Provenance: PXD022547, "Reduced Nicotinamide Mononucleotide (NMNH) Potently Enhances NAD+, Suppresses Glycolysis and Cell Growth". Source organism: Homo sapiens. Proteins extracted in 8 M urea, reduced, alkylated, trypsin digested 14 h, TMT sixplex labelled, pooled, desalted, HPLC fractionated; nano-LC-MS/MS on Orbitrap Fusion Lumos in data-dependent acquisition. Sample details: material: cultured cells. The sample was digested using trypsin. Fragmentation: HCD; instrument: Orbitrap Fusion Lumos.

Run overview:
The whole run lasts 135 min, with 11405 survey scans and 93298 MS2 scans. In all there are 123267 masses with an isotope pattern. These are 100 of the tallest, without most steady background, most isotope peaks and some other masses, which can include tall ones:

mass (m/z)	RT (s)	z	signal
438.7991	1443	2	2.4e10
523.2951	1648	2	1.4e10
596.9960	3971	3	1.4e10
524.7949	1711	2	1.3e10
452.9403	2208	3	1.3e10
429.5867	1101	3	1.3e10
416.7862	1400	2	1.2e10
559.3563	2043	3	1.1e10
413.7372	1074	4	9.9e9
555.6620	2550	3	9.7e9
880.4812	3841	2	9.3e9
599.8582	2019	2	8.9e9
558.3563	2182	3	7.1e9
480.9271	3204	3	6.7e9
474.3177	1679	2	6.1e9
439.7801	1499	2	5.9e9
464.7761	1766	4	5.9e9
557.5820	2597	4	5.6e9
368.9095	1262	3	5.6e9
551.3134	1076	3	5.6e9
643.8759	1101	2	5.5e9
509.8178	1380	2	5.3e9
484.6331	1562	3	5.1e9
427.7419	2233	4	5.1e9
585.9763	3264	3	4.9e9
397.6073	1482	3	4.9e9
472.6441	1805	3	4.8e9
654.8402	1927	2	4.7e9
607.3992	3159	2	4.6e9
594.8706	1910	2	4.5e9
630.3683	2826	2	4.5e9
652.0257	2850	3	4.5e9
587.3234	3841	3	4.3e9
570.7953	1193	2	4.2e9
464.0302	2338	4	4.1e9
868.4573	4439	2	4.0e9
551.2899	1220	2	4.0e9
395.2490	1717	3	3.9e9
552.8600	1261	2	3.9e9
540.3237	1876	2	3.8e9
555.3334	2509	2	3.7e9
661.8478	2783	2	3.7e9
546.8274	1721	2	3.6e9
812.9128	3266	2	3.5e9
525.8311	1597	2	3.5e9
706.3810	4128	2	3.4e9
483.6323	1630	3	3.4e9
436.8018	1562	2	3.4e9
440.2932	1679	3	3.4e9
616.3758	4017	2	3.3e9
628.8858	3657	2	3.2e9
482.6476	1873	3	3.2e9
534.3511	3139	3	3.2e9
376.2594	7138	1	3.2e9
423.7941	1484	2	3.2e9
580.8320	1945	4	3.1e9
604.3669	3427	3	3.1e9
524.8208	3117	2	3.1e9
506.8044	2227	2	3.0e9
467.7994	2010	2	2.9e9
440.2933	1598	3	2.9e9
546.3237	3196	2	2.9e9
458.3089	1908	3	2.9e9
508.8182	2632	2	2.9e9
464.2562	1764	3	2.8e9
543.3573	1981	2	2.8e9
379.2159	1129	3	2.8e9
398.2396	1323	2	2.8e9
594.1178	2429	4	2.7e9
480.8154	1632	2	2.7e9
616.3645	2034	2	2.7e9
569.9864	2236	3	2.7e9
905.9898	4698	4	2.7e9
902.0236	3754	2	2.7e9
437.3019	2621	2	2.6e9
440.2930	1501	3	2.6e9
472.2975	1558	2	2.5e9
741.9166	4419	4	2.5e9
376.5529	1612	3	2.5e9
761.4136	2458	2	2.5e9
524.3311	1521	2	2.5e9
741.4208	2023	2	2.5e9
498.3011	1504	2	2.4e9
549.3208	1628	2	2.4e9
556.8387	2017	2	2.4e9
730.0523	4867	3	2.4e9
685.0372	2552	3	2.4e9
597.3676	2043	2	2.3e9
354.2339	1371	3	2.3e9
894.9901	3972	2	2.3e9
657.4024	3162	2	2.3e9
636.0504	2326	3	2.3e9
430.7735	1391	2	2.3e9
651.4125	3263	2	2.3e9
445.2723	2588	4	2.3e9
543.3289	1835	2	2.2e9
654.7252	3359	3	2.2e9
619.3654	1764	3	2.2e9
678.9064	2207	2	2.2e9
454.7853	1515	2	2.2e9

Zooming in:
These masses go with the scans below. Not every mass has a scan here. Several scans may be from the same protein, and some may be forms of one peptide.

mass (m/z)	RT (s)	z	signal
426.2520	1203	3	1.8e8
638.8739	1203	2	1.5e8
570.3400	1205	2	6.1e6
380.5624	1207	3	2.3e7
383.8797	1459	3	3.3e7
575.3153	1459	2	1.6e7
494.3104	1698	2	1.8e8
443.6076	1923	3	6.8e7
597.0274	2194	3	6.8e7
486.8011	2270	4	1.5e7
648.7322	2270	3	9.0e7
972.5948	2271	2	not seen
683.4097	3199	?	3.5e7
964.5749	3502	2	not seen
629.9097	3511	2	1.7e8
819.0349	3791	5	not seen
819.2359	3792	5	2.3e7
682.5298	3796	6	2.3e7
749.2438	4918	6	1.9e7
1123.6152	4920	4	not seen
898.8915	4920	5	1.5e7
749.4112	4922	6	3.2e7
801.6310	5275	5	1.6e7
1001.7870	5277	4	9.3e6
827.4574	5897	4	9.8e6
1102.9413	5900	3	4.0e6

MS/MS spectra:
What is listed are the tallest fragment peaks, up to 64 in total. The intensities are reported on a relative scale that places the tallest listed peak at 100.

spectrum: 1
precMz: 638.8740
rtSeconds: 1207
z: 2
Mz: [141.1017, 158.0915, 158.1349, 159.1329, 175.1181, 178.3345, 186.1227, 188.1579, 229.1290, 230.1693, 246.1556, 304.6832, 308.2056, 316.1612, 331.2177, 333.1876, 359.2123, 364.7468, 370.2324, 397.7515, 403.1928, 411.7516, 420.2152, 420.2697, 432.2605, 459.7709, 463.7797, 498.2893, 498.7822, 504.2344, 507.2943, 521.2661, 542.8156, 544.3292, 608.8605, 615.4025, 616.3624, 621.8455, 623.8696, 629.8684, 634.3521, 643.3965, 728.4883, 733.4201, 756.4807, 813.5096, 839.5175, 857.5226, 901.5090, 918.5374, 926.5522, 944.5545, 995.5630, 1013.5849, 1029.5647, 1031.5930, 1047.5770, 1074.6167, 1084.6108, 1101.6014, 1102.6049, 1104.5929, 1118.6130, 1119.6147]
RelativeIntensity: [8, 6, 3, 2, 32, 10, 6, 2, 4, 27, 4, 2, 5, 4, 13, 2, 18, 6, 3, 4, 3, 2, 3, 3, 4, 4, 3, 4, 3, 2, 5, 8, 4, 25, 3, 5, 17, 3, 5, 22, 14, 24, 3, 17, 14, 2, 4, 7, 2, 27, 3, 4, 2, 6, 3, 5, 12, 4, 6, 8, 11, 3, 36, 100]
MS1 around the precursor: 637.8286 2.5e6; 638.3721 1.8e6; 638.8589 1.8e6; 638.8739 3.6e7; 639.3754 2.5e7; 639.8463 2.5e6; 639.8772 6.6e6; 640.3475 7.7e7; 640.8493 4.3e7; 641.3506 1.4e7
Peptide: [+229.1629]-QATLTISSAR
Assignment confidence: favoured
Close rivals: [+229.1629]-QATLITSSAR (outside chance)
The peaks leave doubt about the order of one residue pair.
Source protein: Mast/stem cell growth factor receptor Kit (KIT, P10721), if the peptide is right
Marked peaks, assuming the first:
158.0915: y1-NH3
175.1181: y1
229.1290: y2-NH3
230.1693: intact tag
246.1556: y2
316.1612: y3-NH3
333.1876: y3
403.1928: y4-NH3
420.2152: y4
615.4025: a4
629.8684: precursor-H2O++
634.3521: y6
643.3965: b4
839.5175: b6-H2O
857.5226: b6
901.5090: y9-H2O
926.5522: b7-H2O
944.5545: b7
1013.5849: b8-H2O
1031.5930: b8
1084.6108: b9-H2O

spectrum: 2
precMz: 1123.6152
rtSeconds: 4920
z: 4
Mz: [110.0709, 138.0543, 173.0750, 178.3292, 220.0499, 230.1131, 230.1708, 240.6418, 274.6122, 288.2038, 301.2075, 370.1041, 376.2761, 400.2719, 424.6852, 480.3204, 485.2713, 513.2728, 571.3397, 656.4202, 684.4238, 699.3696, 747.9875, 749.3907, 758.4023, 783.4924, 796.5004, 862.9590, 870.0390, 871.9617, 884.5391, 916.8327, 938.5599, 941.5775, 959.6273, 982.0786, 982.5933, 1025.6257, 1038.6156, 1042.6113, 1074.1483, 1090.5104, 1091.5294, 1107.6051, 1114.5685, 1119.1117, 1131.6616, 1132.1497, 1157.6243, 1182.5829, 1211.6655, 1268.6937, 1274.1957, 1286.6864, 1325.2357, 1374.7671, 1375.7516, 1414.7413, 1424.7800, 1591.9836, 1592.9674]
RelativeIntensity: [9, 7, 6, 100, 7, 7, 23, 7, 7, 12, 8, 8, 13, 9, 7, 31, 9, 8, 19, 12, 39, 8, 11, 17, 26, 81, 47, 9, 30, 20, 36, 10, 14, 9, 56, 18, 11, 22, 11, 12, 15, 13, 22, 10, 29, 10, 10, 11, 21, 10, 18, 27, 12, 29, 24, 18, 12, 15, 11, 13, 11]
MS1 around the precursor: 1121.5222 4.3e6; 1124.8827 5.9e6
Peptide: [+229.1629]-AVGNIVTGTDEQTQVVLNC[+57.0215]DALSHFPALLTHPK[+229.1629]EK[+229.1629] at M+1
Assignment confidence: secure
Close rivals: none close
Source protein: Importin subunit alpha-3 (KPNA4, O00629)
Marked peaks:
110.0709: imm. H
230.1131: internal QT
230.1708: intact tag
301.2075: b1
376.2761: y1
400.2719: b2
480.3204: y4++
571.3397: b4
684.4238: b5
747.9875: y9++
783.4924: b6
796.5004: y10++
870.0390: y11++
884.5391: b7
916.8327: y20+++
938.5599: y12++
941.5775: b8
959.6273: y4
982.0786: y13++
1038.6156: y14++
1042.6113: b9
1074.1483: y15++
1119.1117: precursor-NH3++++
1131.6616: y16++
1157.6243: b10
1211.6655: y17++
1268.6937: y18++
1286.6864: b11
1325.2357: y19++
1374.7671: y20++
1414.7413: b12
1591.9836: y10

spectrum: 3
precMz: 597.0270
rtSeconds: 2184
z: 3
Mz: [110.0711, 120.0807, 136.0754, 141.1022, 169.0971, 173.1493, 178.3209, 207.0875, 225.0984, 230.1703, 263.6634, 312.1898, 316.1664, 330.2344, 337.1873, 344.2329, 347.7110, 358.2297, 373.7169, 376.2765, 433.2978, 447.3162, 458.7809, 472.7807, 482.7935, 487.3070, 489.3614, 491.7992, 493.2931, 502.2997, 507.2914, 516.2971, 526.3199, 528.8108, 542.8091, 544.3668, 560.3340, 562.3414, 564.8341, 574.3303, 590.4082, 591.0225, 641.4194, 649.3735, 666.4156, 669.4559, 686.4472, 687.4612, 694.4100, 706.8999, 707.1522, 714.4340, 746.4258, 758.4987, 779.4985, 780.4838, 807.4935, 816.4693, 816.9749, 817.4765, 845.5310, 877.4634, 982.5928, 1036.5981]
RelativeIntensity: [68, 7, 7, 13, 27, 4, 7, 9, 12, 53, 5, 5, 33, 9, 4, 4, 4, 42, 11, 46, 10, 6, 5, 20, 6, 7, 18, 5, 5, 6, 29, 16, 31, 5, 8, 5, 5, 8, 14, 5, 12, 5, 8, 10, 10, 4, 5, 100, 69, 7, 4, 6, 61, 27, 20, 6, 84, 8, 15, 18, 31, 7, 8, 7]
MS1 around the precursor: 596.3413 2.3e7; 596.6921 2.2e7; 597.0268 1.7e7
Peptide: [+229.1629]-QPAPAIHSAPTIK[+229.1629]
Assignment confidence: secure
Close rivals: none close
Source protein: HEAT repeat-containing protein 5B (HEATR5B, Q9P2D3)
Marked peaks:
110.0711: imm. H
141.1022: internal PA-CO
169.0971: internal PA
207.0875: internal HS-H2O
225.0984: internal HS
230.1703: intact tag
312.1898: internal PTI
330.2344: a1
337.1873: internal PAPA
344.2329: y4++
358.2297: b1
376.2765: y1
472.7807: b7++
482.7935: y7-H2O++
489.3614: y2
491.7992: y7++
507.2914: b8-H2O++
516.2971: b8++
526.3199: b3
542.8091: b9-H2O++
590.4082: y3
591.0225: precursor-H2O+++
666.4156: a5
669.4559: y4-H2O
687.4612: y4
694.4100: b5
758.4987: y5
779.4985: a6
807.4935: b6
845.5310: y6
982.5928: y7

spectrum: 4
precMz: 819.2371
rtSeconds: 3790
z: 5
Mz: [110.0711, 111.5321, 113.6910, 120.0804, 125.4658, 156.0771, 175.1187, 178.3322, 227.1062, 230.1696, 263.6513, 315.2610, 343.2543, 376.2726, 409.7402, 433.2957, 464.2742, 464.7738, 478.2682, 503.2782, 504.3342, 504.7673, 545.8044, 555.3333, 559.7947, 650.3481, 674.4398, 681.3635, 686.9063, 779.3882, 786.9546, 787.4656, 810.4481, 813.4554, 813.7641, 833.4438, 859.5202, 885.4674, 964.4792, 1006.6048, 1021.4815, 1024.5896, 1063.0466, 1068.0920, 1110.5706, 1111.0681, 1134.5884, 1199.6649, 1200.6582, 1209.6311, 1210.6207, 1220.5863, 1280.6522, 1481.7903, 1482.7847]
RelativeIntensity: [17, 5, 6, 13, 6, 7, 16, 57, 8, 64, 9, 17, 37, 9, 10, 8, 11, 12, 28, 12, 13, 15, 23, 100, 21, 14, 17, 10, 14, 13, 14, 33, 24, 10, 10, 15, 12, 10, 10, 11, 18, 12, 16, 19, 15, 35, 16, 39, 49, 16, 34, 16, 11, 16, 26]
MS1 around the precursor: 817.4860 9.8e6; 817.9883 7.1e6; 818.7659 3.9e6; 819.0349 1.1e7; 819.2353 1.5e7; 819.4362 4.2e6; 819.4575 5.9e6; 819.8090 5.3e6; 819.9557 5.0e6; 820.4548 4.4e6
Peptide: [+229.1629]-IPDPPK[+229.1629]HEHYPTPSGWQPPRDPPPNLPYFVR at M+2
Assignment confidence: probable
Close rivals: none close
Source protein: Large ribosomal subunit protein mL49 (MRPL49, Q13405)
Marked peaks:
110.0711: imm. H
120.0804: imm. F
175.1187: y1
230.1696: intact tag
315.2610: a1
343.2543: b1
503.2782: y8++
555.3333: b3
681.3635: y5
686.9063: b8++
1110.5706: y19++
1111.0681: y19++ isotope
1199.6649: y10
1200.6582: y10 isotope
1209.6311: y21++

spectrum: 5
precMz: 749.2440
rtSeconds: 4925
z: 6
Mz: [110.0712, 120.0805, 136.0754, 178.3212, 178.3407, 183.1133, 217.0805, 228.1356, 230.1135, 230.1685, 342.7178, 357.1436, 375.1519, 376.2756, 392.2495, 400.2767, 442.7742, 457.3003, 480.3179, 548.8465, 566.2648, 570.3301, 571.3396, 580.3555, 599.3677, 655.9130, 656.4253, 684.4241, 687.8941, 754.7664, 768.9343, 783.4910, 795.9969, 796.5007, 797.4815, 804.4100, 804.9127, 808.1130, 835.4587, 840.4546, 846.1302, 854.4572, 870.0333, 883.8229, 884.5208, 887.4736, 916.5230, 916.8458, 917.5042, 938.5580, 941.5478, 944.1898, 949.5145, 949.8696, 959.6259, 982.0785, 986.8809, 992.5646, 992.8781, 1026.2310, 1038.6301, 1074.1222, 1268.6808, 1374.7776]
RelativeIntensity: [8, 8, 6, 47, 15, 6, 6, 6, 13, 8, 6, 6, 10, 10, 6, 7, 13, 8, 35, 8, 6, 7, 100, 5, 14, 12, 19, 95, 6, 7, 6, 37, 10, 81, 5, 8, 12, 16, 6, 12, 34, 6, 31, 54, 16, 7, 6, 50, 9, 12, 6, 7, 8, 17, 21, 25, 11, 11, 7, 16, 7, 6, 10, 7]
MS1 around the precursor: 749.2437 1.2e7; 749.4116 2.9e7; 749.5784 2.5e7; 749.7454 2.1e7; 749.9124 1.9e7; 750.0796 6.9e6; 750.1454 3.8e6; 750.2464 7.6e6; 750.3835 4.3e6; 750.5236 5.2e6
Peptide: [+229.1629]-AVGNIVTGTDEQTQVVLNC[+57.0215]DALSHFPALLTHPK[+229.1629]EK[+229.1629]
Assignment confidence: secure
Close rivals: none close
Source protein: Importin subunit alpha-3 (KPNA4, O00629)
Marked peaks:
110.0712: imm. H
120.0805: imm. F
217.0805: internal TD
228.1356: internal NI
230.1135: internal QT
230.1685: intact tag
375.1519: internal TGTD
376.2756: y1
400.2767: b2
457.3003: b3
480.3179: y4++
548.8465: y5++
571.3396: b4
580.3555: y11+++
599.3677: y6++
655.9130: y7++
656.4253: a5
684.4241: b5
754.7664: y16+++
783.4910: b6
796.5007: y10++
808.1130: y17+++
846.1302: y18+++
870.0333: y11++
883.8229: y19+++
916.8458: y20+++
938.5580: y12++
949.8696: y21+++
959.6259: y4
982.0785: y13++
992.5646: y22+++
1026.2310: y23+++
1038.6301: y14++
1268.6808: y18++
1374.7776: y20++

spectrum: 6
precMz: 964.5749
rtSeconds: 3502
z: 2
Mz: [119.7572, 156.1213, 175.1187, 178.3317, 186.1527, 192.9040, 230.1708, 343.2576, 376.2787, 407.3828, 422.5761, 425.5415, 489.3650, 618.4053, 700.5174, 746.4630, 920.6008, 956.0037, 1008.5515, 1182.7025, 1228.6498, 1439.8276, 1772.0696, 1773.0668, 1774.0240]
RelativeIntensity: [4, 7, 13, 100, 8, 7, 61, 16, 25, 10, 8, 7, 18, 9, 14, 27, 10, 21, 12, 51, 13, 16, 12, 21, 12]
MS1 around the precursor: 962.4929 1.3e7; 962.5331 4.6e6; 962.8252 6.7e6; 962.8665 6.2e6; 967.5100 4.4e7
Peptide: [+229.1629]-IK[+229.1629]GYFDQELK[+229.1629]
Assignment confidence: secure
Close rivals: none close
Source protein: Large ribosomal subunit protein mL49 (MRPL49, Q13405)
Marked peaks:
230.1708: intact tag
343.2576: b1
376.2787: y1
489.3650: y2
618.4053: y3
700.5174: b2
746.4630: y4
920.6008: b4
1008.5515: y6
1182.7025: b6
1228.6498: y8

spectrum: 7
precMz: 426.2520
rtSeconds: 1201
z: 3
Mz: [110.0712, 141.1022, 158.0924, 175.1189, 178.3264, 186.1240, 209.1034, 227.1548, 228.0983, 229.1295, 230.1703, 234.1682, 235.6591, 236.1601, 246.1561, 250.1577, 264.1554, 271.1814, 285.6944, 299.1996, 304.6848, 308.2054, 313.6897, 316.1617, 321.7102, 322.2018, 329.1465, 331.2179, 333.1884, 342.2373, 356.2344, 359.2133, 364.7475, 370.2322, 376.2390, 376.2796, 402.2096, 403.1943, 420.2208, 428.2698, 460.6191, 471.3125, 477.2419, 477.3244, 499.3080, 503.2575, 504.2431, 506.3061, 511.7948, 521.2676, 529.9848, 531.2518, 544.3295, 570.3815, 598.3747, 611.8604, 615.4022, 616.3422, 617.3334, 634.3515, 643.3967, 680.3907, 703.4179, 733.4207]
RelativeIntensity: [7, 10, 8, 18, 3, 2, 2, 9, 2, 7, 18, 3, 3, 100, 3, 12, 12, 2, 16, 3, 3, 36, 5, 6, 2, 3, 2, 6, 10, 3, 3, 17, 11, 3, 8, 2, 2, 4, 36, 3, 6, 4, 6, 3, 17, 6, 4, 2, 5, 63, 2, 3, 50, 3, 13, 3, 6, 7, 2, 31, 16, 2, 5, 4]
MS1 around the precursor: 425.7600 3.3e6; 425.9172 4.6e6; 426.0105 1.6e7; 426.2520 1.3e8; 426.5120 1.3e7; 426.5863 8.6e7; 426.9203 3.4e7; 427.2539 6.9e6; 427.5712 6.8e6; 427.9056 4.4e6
Peptide: [+229.1629]-QATLITSSAR
Assignment confidence: uncertain
Close rivals: [+229.1629]-QATLTISSAR (outside chance)
The peaks leave doubt about the order of one residue pair.
Marked peaks, assuming the first:
158.0924: y1-NH3
175.1189: y1
229.1295: y2-NH3
230.1703: intact tag
246.1561: y2
316.1617: y3-NH3
333.1884: y3
402.2096: y4-H2O
403.1943: y4-NH3
420.2208: y4
503.2575: y5-H2O
504.2431: y5-NH3
521.2676: y5
615.4022: a4
616.3422: y6-H2O
634.3515: y6
643.3967: b4

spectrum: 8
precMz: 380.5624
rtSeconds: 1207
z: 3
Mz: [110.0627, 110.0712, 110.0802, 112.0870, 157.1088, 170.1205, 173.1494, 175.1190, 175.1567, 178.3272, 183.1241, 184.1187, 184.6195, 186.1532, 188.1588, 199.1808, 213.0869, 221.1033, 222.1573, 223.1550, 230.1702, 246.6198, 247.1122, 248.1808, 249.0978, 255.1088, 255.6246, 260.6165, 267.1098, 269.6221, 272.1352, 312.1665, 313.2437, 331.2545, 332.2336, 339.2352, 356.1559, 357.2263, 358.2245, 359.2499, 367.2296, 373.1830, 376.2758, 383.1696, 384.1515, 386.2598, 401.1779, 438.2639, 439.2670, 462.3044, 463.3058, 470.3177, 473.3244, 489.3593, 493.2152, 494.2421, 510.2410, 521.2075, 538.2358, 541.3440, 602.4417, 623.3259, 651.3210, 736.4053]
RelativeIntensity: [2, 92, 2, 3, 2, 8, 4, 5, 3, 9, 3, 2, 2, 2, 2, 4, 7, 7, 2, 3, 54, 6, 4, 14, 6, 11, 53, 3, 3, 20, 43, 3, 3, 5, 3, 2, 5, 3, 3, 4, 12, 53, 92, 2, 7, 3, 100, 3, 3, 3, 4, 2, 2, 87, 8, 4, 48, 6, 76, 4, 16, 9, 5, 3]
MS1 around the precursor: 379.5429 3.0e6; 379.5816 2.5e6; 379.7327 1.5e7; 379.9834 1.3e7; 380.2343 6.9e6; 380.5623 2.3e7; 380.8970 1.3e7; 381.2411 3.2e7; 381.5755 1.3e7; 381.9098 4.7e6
Peptide: RDEHLLK[+229.1629]
Assignment confidence: secure
Close rivals: none close
Source protein: Importin subunit alpha-3 (KPNA4, O00629) (or a close relative)
Marked peaks:
110.0712: imm. H
112.0870: imm. R-NH3
230.1702: intact tag
249.0978: internal EH-H2O
255.1088: b2-NH3
260.6165: b4-H2O++
267.1098: internal EH
269.6221: b4++
272.1352: b2
359.2499: y1-NH3
373.1830: a3
376.2758: y1
383.1696: b3-H2O
384.1515: b3-NH3
401.1779: b3
489.3593: y2
510.2410: a4
521.2075: b4-NH3
538.2358: b4
602.4417: y3
623.3259: a5
651.3210: b5

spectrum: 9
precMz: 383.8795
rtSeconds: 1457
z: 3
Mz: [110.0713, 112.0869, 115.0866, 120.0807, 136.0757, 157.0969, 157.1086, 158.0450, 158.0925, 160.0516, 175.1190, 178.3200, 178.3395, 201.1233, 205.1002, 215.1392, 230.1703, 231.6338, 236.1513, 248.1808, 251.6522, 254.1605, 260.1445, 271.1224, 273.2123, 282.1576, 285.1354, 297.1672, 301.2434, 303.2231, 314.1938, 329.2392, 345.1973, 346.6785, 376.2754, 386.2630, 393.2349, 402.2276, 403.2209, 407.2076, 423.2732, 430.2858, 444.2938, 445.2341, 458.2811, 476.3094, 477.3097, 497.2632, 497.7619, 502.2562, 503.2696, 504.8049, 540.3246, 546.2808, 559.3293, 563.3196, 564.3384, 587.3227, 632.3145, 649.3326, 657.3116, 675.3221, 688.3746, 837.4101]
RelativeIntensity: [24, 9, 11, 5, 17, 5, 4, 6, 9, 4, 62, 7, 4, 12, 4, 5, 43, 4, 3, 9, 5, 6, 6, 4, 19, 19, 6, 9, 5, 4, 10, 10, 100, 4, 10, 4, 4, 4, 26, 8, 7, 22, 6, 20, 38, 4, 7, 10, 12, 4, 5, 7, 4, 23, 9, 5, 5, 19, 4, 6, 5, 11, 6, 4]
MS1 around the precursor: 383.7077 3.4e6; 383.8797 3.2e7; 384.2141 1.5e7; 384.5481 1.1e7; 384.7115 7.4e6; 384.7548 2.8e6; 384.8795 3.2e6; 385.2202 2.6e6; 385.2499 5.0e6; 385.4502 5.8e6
Peptide: [+229.1629]-DLETMRR
Assignment confidence: secure
Close rivals: none close
Source protein: Importin subunit alpha-3 (KPNA4, O00629)
Marked peaks:
112.0869: imm. R-NH3
157.1086: y1-H2O
158.0925: y1-NH3
175.1190: y1
230.1703: intact tag
231.6338: y3++
282.1576: y4++
314.1938: y2-NH3
345.1973: b1
346.6785: y5++
403.2209: y6++
430.2858: a2
445.2341: y3-NH3
458.2811: b2
546.2808: y4-NH3
559.3293: a3
587.3227: b3
675.3221: y5-NH3
688.3746: b4

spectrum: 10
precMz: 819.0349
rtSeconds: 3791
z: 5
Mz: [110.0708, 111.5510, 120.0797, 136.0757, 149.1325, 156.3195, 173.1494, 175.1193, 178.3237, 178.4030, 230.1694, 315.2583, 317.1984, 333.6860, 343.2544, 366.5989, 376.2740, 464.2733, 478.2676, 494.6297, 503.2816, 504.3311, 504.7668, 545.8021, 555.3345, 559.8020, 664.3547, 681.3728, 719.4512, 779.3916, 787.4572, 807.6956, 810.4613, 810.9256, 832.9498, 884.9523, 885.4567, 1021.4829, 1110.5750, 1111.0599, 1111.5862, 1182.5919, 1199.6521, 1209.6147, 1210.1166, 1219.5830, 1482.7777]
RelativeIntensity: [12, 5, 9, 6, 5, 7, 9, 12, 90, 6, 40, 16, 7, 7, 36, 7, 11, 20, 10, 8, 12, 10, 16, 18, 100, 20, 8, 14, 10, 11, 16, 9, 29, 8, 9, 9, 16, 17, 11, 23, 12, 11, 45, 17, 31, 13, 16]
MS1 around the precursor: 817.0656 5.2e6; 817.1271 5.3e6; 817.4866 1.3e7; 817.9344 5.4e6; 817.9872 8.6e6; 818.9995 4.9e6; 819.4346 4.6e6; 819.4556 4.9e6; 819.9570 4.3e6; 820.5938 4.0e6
Peptide: [+229.1629]-IPDPPK[+229.1629]HEHYPTPSGWQPPRDPPPNLPYFVR at M+1
Assignment confidence: probable
Close rivals: none close
Source protein: Large ribosomal subunit protein mL49 (MRPL49, Q13405)
Marked peaks:
110.0708: imm. H
120.0797: imm. F
136.0757: imm. Y
175.1193: y1
230.1694: intact tag
315.2583: a1
343.2544: b1
503.2816: y8++
555.3345: b3
681.3728: y5
832.9498: y14++
1110.5750: y19++
1199.6521: y10
1209.6147: y21++
1210.1166: y21++ isotope

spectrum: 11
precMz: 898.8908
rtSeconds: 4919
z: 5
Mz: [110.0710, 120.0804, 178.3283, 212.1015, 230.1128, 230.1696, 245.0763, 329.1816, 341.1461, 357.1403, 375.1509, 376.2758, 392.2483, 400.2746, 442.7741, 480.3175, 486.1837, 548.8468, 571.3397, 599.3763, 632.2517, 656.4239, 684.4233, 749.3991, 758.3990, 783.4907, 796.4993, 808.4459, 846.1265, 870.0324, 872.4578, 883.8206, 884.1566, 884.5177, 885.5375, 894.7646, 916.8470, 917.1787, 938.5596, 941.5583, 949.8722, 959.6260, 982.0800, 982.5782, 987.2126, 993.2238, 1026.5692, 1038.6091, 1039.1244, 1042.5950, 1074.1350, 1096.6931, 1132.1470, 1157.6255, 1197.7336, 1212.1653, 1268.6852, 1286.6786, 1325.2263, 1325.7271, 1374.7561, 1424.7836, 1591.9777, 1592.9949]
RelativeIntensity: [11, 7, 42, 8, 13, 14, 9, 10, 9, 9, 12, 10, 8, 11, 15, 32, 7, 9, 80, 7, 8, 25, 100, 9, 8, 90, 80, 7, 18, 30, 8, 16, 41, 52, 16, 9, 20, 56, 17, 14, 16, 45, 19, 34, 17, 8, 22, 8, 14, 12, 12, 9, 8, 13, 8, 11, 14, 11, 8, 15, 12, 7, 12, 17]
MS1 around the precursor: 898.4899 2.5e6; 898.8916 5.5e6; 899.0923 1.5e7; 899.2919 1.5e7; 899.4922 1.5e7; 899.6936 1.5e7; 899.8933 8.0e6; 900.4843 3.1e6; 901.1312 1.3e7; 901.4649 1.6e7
The same neutral mass as scan 5, in a different charge state and at about the same time. The peaks in common include that scan's y13++, y14++, y18++, y18+++, y19+++, y20++, y20+++ and y21+++.
Peptide: [+229.1629]-AVGNIVTGTDEQTQVVLNC[+57.0215]DALSHFPALLTHPK[+229.1629]EK[+229.1629]
Assignment confidence: secure
Close rivals: none close
Source protein: Importin subunit alpha-3 (KPNA4, O00629)
Marked peaks:
110.0710: imm. H
120.0804: imm. F
212.1015: internal QT-H2O
230.1128: internal QT
230.1696: intact tag
245.0763: internal DE
329.1816: internal TQV
375.1509: internal TGTD
376.2758: y1
400.2746: b2
480.3175: y4++
548.8468: y5++
571.3397: b4
599.3763: y6++
656.4239: a5
684.4233: b5
783.4907: b6
796.4993: y10++
846.1265: y18+++
870.0324: y11++
883.8206: y19+++
884.1566: y19+++ isotope
916.8470: y20+++
917.1787: y20+++ isotope
938.5596: y12++
941.5583: b8
949.8722: y21+++
959.6260: y4
982.0800: y13++
982.5782: y13++ isotope
1038.6091: y14++
1042.5950: b9
1074.1350: y15++
1096.6931: y5
1157.6255: b10
1197.7336: y6
1268.6852: y18++
1286.6786: b11
1325.2263: y19++
1325.7271: y19++ isotope
1374.7561: y20++
1591.9777: y10

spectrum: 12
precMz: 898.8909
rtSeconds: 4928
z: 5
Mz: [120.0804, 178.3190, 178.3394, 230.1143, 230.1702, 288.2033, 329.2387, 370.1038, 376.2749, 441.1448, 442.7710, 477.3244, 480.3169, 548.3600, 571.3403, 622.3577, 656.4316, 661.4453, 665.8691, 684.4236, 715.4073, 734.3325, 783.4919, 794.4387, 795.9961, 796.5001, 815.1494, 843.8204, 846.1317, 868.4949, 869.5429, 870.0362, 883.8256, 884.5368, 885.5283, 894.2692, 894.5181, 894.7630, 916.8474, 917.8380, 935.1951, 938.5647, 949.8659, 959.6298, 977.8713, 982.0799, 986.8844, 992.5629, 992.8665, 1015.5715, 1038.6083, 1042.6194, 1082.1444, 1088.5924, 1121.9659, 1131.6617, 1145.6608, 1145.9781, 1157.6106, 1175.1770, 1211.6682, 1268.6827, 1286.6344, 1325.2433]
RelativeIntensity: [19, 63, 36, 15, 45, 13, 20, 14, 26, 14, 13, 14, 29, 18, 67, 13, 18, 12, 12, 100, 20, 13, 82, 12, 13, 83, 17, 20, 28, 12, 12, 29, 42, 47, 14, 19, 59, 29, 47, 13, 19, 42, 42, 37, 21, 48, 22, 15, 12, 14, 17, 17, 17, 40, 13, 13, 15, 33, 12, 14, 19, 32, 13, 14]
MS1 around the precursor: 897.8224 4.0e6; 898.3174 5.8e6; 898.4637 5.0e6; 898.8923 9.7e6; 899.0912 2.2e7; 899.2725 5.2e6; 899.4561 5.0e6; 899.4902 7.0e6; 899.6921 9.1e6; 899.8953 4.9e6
The same precursor as scan 11 and at about the same time. The peaks in common include scan 11's y13++, y14++, y18++, y18+++, y19++, y19+++, y20+++ and y21+++.
Peptide: [+229.1629]-AVGNIVTGTDEQTQVVLNC[+57.0215]DALSHFPALLTHPK[+229.1629]EK[+229.1629]
Assignment confidence: secure
Close rivals: none close
Source protein: Importin subunit alpha-3 (KPNA4, O00629)
Marked peaks:
120.0804: imm. F
230.1143: internal QT
230.1702: intact tag
376.2749: y1
480.3169: y4++
571.3403: b4
656.4316: a5
684.4236: b5
783.4919: b6
796.5001: y10++
846.1317: y18+++
870.0362: y11++
883.8256: y19+++
884.5368: b7
916.8474: y20+++
938.5647: y12++
949.8659: y21+++
959.6298: y4
982.0799: y13++
992.5629: y22+++
1038.6083: y14++
1042.6194: b9
1131.6617: y16++
1211.6682: y17++
1268.6827: y18++
1325.2433: y19++

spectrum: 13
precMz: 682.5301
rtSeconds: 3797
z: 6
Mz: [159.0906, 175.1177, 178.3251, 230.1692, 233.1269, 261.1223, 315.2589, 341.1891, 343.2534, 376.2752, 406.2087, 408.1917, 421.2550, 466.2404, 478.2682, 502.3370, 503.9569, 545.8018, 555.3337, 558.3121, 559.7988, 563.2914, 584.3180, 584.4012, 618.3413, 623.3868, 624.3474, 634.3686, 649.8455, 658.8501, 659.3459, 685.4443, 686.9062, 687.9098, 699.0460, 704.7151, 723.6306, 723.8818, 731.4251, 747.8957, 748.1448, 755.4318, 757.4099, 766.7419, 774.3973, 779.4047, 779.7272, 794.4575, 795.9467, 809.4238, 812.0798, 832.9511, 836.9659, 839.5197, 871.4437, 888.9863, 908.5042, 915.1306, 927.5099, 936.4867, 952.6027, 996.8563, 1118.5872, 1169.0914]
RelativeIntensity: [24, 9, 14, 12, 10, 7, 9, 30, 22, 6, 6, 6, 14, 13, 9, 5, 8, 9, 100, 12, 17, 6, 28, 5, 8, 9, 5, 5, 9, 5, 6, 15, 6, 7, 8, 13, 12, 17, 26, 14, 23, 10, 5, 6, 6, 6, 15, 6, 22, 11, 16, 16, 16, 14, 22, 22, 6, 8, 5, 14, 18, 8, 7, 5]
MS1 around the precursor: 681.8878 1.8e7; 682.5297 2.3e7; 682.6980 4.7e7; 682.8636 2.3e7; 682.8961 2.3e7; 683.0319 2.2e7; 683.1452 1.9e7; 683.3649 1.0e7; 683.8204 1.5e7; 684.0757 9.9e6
Peptide: [+229.1629]-IPDPPK[+229.1629]HEHYPTPSGWQPPRDPPPNLPYFVR
Assignment confidence: secure
Close rivals: none close
Source protein: Large ribosomal subunit protein mL49 (MRPL49, Q13405)
Marked peaks:
159.0906: imm. W
175.1177: y1
230.1692: intact tag
233.1269: internal YP-CO
261.1223: internal YP
315.2589: a1
341.1891: y5++
343.2534: b1
406.2087: internal PPPN
408.1917: internal PYF
421.2550: y3
466.2404: internal PPRD
503.9569: b9+++
555.3337: b3
558.3121: b10+++
563.2914: internal PPRDP
584.3180: y4
624.3474: b12+++
634.3686: b4-H2O
686.9062: b8++
704.7151: b15+++
731.4251: b5-H2O
755.4318: b9++
766.7419: b16+++
774.3973: y20+++
794.4575: y6
809.4238: b17+++
832.9511: y14++
836.9659: b10++
908.5042: y7
927.5099: b12-NH3++
996.8563: b22+++

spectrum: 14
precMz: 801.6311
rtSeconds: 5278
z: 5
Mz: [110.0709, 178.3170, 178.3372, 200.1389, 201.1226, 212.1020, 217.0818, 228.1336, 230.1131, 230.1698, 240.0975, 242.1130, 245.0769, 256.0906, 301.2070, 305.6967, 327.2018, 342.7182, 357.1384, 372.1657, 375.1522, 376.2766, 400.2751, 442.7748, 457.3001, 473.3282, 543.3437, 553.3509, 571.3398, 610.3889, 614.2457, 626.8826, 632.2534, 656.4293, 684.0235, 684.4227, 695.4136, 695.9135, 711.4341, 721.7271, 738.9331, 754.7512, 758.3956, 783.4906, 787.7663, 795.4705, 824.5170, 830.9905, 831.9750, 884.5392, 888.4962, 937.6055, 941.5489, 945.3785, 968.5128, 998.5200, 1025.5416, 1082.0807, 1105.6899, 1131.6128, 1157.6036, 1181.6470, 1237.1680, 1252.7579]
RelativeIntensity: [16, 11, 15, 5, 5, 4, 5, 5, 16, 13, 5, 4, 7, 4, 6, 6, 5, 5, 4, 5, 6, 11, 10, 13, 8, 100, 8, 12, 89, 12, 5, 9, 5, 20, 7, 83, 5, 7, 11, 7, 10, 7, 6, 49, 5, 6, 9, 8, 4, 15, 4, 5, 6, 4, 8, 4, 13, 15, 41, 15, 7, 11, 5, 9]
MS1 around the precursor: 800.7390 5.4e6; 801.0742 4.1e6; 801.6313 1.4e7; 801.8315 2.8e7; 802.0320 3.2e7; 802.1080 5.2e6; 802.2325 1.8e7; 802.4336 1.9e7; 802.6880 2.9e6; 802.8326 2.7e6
Relative to scan 11, the neutral mass is about 486.30 Da lighter. Shared peaks include that scan's b2, b4, b5, b6 and y1. Moved by the same mass, divided by the ion's charge: that scan's y4 to 473.3282 (y2 here), y5 to 610.3889 (y3 here), y5++ to 305.6967 (y3++ here), y6 to 711.4341 (y4 here), y10 to 1105.6899 (y8 here).
Peptide: [+229.1629]-AVGNIVTGTDEQTQVVLNC[+57.0215]DALSHFPALLTHPK[+229.1629]
Assignment confidence: secure
Close rivals: none close
Source protein: Importin subunit alpha-3 (KPNA4, O00629)
Marked peaks:
110.0709: imm. H
200.1389: internal NI-CO
201.1226: internal VT
212.1020: internal QT-H2O
217.0818: internal TD
228.1336: internal NI
230.1131: internal QT
230.1698: intact tag
245.0769: internal DE
301.2070: b1
305.6967: y3++
327.2018: internal NIV
372.1657: internal SHF
375.1522: internal TGTD
376.2766: y1
400.2751: b2
457.3001: b3
473.3282: y2
543.3437: a4
553.3509: y8++
571.3398: b4
610.3889: y3
626.8826: y9++
656.4293: a5
684.0235: y16+++
684.4227: b5
695.4136: y10++
695.9135: y10++ isotope
711.4341: y4
721.7271: y17+++
738.9331: y11++
754.7512: y18+++
783.4906: b6
787.7663: y19+++
795.4705: y12++
824.5170: y5
830.9905: y13++
884.5392: b7
888.4962: y14++
937.6055: y6
968.5128: y15++
1025.5416: y16++
1082.0807: y17++
1105.6899: y8
1131.6128: y18++
1252.7579: y9

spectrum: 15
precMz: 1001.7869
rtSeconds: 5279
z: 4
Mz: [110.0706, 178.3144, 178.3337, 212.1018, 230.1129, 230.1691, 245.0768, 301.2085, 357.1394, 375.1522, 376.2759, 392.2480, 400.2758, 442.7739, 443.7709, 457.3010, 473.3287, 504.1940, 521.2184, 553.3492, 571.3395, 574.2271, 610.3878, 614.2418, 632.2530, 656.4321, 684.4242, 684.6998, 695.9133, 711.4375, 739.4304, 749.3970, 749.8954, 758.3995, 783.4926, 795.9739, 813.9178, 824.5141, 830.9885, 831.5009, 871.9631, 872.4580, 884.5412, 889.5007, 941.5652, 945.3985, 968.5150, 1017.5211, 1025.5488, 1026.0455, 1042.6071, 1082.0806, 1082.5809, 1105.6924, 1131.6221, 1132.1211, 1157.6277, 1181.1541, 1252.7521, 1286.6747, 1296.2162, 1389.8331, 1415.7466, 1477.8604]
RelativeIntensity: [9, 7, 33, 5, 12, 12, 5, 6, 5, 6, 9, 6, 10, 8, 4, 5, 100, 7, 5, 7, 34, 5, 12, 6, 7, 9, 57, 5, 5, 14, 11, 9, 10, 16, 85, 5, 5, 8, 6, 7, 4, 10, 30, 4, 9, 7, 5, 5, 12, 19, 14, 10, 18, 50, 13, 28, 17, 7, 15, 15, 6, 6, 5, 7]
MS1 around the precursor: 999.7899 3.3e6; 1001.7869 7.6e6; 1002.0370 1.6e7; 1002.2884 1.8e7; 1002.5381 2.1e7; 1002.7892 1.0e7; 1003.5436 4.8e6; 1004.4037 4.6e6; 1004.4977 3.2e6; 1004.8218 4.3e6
The same neutral mass as scan 14, in a different charge state and at about the same time. The peaks in common include scan 14's y8, y8++, y9, y13++, y15++, y16++, y17++ and y18++.
Peptide: [+229.1629]-AVGNIVTGTDEQTQVVLNC[+57.0215]DALSHFPALLTHPK[+229.1629]
Assignment confidence: secure
Close rivals: none close
Source protein: Importin subunit alpha-3 (KPNA4, O00629)
Marked peaks:
110.0706: imm. H
212.1018: internal QT-H2O
230.1129: internal QT
230.1691: intact tag
245.0768: internal DE
301.2085: b1
375.1522: internal TGTD
376.2759: y1
400.2758: b2
457.3010: b3
473.3287: y2
553.3492: y8++
571.3395: b4
610.3878: y3
656.4321: a5
684.4242: b5
711.4375: y4
783.4926: b6
824.5141: y5
830.9885: y13++
884.5412: b7
941.5652: b8
968.5150: y15++
1025.5488: y16++
1026.0455: y16++ isotope
1042.6071: b9
1082.0806: y17++
1082.5809: y17++ isotope
1105.6924: y8
1131.6221: y18++
1132.1211: y18++ isotope
1157.6277: b10
1181.1541: y19++
1252.7521: y9
1286.6747: b11
1389.8331: y10
1415.7466: y23-NH3++

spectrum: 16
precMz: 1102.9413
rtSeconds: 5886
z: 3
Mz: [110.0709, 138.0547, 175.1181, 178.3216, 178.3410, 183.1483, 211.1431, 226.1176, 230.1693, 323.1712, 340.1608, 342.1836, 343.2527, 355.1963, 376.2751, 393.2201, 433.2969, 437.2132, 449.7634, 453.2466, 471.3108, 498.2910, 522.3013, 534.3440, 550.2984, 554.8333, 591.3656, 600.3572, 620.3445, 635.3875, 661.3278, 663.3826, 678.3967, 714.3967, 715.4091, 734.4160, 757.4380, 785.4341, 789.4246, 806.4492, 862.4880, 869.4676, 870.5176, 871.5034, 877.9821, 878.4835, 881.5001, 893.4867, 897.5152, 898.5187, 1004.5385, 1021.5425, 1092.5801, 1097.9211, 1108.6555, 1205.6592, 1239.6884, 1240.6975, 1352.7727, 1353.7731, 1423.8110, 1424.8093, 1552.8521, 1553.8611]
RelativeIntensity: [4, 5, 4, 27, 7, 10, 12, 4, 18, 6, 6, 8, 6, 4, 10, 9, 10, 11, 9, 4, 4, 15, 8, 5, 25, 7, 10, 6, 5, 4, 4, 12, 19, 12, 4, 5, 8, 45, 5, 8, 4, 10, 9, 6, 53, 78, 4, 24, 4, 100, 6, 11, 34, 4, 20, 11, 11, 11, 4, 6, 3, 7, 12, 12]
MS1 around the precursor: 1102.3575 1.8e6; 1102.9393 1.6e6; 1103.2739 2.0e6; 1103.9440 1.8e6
Peptide: [+229.1629]-IQENALPLMLAEPPQNLIAQSQSGTGK[+229.1629]
Assignment confidence: secure
Close rivals: none close
Source protein: ATP-dependent RNA helicase DDX19B (DDX19B, Q9UMR2)
Marked peaks:
183.1483: internal LP-CO
211.1431: internal LP
226.1176: internal PQ
230.1693: intact tag
323.1712: internal PPQ
340.1608: internal PQN
342.1836: internal PLM
343.2527: b1
376.2751: y1
433.2969: y2
437.2132: internal PPQN
453.2466: internal PQNL
471.3108: b2
534.3440: y3
550.2984: internal PPQNL
591.3656: y4
600.3572: b3
663.3826: internal PPQNLI
678.3967: y5
714.3967: b4
757.4380: a5
785.4341: b5
789.4246: y6-NH3
806.4492: y6
869.4676: y15-NH3++
870.5176: a6
877.9821: y15++
878.4835: y15++ isotope
881.5001: b6-NH3
893.4867: y7
898.5187: b6
1021.5425: y8
1092.5801: y9
1108.6555: b8
1205.6592: y10
1239.6884: b9
1240.6975: b9 isotope
1352.7727: b10
1353.7731: b10 isotope
1423.8110: b11
1552.8521: b12
1553.8611: b12 isotope

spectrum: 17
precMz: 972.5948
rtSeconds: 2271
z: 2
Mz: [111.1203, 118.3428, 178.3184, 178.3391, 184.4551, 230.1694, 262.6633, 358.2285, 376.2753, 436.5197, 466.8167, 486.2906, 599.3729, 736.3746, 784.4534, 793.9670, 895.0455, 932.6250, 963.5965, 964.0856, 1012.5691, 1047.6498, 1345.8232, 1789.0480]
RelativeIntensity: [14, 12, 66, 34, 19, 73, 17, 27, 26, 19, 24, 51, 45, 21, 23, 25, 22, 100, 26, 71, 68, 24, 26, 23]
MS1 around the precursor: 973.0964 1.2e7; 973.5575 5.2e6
Peptide: [+229.1629]-QQIANLDK[+229.1629]QAK[+229.1629]
Assignment confidence: secure
Close rivals: none close
Source protein: Ubiquitin carboxyl-terminal hydrolase 39 (USP39, Q53GS9)
Marked peaks:
230.1694: intact tag
358.2285: b1
376.2753: y1
486.2906: b2
599.3729: b3
784.4534: b5
932.6250: y4
963.5965: precursor-H2O++
964.0856: precursor-NH3++
1012.5691: b7
1047.6498: y5
1345.8232: y8

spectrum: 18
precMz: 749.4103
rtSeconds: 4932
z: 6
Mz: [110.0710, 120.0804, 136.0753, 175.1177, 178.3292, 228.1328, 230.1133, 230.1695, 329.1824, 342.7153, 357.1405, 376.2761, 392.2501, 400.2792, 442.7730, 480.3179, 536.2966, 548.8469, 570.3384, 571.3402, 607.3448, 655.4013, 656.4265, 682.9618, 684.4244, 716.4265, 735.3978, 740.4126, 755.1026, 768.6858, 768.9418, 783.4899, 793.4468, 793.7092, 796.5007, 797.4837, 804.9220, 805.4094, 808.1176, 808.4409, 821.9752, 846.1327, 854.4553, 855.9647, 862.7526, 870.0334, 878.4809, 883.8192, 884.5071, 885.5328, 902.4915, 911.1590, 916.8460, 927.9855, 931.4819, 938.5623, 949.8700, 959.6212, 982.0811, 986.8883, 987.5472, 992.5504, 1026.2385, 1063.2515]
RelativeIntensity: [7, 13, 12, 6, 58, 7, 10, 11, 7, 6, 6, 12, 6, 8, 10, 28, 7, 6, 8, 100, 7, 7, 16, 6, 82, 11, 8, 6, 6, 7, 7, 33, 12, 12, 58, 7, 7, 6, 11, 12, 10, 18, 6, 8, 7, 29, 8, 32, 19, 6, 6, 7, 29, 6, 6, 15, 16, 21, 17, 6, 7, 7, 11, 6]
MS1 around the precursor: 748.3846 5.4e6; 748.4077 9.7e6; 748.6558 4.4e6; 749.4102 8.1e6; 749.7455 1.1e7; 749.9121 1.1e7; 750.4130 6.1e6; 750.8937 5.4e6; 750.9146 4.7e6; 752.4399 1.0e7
Peptide: [+229.1629]-AVGNIVTGTDEQTQVVLNC[+57.0215]DALSHFPALLTHPK[+229.1629]EK[+229.1629] at M+1
Assignment confidence: probable
Close rivals: none close
Source protein: Importin subunit alpha-3 (KPNA4, O00629)
Marked peaks:
110.0710: imm. H
120.0804: imm. F
228.1328: internal NI
230.1133: internal QT
230.1695: intact tag
329.1824: internal TQV
376.2761: y1
400.2792: b2
480.3179: y4++
548.8469: y5++
571.3402: b4
656.4265: a5
684.4244: b5
716.4265: y15+++
783.4899: b6
796.5007: y10++
808.1176: y17+++
846.1327: y18+++
870.0334: y11++
883.8192: y19+++
916.8460: y20+++
938.5623: y12++
949.8700: y21+++
959.6212: y4
982.0811: y13++
992.5504: y22+++
1026.2385: y23+++

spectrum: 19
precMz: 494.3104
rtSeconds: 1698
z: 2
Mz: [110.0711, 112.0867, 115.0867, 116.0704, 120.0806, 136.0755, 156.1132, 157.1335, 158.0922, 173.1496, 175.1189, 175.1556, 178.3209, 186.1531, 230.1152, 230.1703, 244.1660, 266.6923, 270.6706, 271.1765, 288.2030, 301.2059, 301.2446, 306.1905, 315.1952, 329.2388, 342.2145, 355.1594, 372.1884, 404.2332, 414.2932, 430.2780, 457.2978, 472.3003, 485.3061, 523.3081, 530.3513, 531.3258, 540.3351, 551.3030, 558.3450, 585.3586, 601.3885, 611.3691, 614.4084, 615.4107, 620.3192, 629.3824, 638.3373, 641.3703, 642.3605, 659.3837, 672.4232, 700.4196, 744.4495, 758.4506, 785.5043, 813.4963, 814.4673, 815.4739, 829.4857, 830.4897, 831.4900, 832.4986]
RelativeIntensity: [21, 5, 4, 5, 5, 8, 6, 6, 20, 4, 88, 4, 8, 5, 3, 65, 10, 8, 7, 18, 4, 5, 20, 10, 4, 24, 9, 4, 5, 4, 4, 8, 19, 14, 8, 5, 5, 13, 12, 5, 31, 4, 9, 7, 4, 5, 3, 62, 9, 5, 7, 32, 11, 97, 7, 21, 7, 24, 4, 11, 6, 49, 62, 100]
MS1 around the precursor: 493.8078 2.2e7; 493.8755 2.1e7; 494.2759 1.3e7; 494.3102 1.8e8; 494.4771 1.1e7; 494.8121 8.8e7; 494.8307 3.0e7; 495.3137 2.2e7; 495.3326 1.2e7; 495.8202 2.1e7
Peptide: [+229.1629]-VQTAALR
Assignment confidence: secure
Close rivals: none close
Source protein: Importin subunit alpha-3 (KPNA4, O00629) (or a close relative)
Marked peaks:
112.0867: imm. R-NH3
158.0922: y1-NH3
175.1189: y1
230.1152: internal QT
230.1703: intact tag
271.1765: y2-NH3
288.2030: y2
301.2446: a1
329.2388: b1
342.2145: y3-NH3
372.1884: internal QTAA
430.2780: y4
457.2978: b2
485.3061: precursor-H2O++
530.3513: a3
531.3258: y5
540.3351: b3-H2O
558.3450: b3
601.3885: a4
611.3691: b4-H2O
629.3824: b4
641.3703: y6-H2O
642.3605: y6-NH3
659.3837: y6
672.4232: a5
700.4196: b5
785.5043: a6
813.4963: b6

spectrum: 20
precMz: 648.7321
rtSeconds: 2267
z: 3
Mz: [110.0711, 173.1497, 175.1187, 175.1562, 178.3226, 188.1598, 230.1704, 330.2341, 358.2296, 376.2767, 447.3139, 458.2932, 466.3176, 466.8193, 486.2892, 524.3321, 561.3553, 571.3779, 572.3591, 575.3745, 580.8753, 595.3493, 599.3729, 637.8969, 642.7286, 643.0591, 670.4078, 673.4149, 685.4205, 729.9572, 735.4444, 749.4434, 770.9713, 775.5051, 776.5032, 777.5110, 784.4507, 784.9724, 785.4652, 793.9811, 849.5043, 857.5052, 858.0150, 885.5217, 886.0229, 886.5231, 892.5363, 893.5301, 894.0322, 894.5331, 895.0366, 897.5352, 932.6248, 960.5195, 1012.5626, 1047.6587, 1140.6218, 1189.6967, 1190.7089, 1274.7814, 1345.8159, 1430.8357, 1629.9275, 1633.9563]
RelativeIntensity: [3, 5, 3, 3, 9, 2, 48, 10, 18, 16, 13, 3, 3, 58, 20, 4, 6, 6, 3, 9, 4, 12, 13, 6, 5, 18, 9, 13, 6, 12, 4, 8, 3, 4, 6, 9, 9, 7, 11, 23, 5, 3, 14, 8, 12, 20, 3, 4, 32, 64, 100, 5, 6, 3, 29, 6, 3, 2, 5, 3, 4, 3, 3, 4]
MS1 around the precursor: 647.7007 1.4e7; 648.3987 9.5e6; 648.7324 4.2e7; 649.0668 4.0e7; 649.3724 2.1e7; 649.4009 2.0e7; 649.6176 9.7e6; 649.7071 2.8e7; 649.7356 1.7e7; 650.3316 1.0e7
The same neutral mass as scan 17, at another charge and at about the same time. Recurring here: scan 17's b2, b3, b5, b7, y1, y4, y5 and y8.
Peptide: [+229.1629]-QQIANLDK[+229.1629]QAK[+229.1629]
Assignment confidence: secure
Close rivals: none close
Source protein: Ubiquitin carboxyl-terminal hydrolase 39 (USP39, Q53GS9)
Marked peaks:
230.1704: intact tag
330.2341: a1
358.2296: b1
376.2767: y1
447.3139: y2
458.2932: a2
466.8193: y4++
486.2892: b2
524.3321: y5++
571.3779: a3
572.3591: y6-NH3++
575.3745: y3
580.8753: y6++
599.3729: b3
637.8969: y7++
642.7286: precursor-H2O+++
643.0591: precursor-NH3+++
670.4078: b4
673.4149: y8++
685.4205: b8++
729.9572: y9++
749.4434: b9++
784.4507: b5
784.9724: b10++
785.4652: y10-NH3++
793.9811: y10++
897.5352: b6
932.6248: y4
1012.5626: b7
1047.6587: y5
1274.7814: y7
1345.8159: y8

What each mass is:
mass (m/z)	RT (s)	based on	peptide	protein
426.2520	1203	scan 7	[+229.1629]-QATLITSSAR (uncertain)	-
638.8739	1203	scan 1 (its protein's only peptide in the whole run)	[+229.1629]-QATLTISSAR (uncertain)	KIT, if the peptide is right (rests on one peptide)
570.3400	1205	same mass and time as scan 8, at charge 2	RDEHLLK[+229.1629]	KPNA4 (or a close relative)
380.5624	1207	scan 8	RDEHLLK[+229.1629]	KPNA4 (or a close relative)
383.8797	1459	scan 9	[+229.1629]-DLETMRR	KPNA4
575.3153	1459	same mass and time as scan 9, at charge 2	[+229.1629]-DLETMRR	KPNA4
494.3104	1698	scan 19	[+229.1629]-VQTAALR	KPNA4 (or a close relative)
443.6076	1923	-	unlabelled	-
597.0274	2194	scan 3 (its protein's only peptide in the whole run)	[+229.1629]-QPAPAIHSAPTIK[+229.1629]	HEATR5B (rests on one peptide)
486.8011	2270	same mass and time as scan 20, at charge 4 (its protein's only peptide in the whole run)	[+229.1629]-QQIANLDK[+229.1629]QAK[+229.1629]	USP39 (rests on one peptide)
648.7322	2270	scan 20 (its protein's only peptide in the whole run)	[+229.1629]-QQIANLDK[+229.1629]QAK[+229.1629]	USP39 (rests on one peptide)
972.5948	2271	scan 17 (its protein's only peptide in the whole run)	[+229.1629]-QQIANLDK[+229.1629]QAK[+229.1629]	USP39 (rests on one peptide)
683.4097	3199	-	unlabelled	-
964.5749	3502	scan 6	[+229.1629]-IK[+229.1629]GYFDQELK[+229.1629]	MRPL49
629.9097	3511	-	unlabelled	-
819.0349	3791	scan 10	[+229.1629]-IPDPPK[+229.1629]HEHYPTPSGWQPPRDPPPNLPYFVR at M+1	MRPL49
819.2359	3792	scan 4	[+229.1629]-IPDPPK[+229.1629]HEHYPTPSGWQPPRDPPPNLPYFVR at M+2	MRPL49
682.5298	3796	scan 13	[+229.1629]-IPDPPK[+229.1629]HEHYPTPSGWQPPRDPPPNLPYFVR	MRPL49
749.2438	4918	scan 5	[+229.1629]-AVGNIVTGTDEQTQVVLNC[+57.0215]DALSHFPALLTHPK[+229.1629]EK[+229.1629]	KPNA4
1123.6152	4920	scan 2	[+229.1629]-AVGNIVTGTDEQTQVVLNC[+57.0215]DALSHFPALLTHPK[+229.1629]EK[+229.1629] at M+1	KPNA4
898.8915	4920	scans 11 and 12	[+229.1629]-AVGNIVTGTDEQTQVVLNC[+57.0215]DALSHFPALLTHPK[+229.1629]EK[+229.1629]	KPNA4
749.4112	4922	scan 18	[+229.1629]-AVGNIVTGTDEQTQVVLNC[+57.0215]DALSHFPALLTHPK[+229.1629]EK[+229.1629] at M+1	KPNA4
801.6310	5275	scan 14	[+229.1629]-AVGNIVTGTDEQTQVVLNC[+57.0215]DALSHFPALLTHPK[+229.1629]	KPNA4
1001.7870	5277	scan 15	[+229.1629]-AVGNIVTGTDEQTQVVLNC[+57.0215]DALSHFPALLTHPK[+229.1629]	KPNA4
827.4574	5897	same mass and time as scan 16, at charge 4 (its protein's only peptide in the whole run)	[+229.1629]-IQENALPLMLAEPPQNLIAQSQSGTGK[+229.1629]	DDX19B (rests on one peptide)
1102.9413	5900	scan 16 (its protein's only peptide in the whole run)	[+229.1629]-IQENALPLMLAEPPQNLIAQSQSGTGK[+229.1629]	DDX19B (rests on one peptide)

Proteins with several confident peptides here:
- Scans 2, 5, 8, 9, 11, 12, 14, 15, 18 and 19: 5 peptides of Importin subunit alpha-3 (KPNA4, O00629). These scans cover residues 21-27, 41-47 and 300-341 of its 521 residues. 2 of the peptides could also come from a close relative.
- Scans 4, 6, 10 and 13: 2 peptides of Large ribosomal subunit protein mL49 (MRPL49, Q13405). These scans cover residues 57-87 and 149-158 of its 166 residues.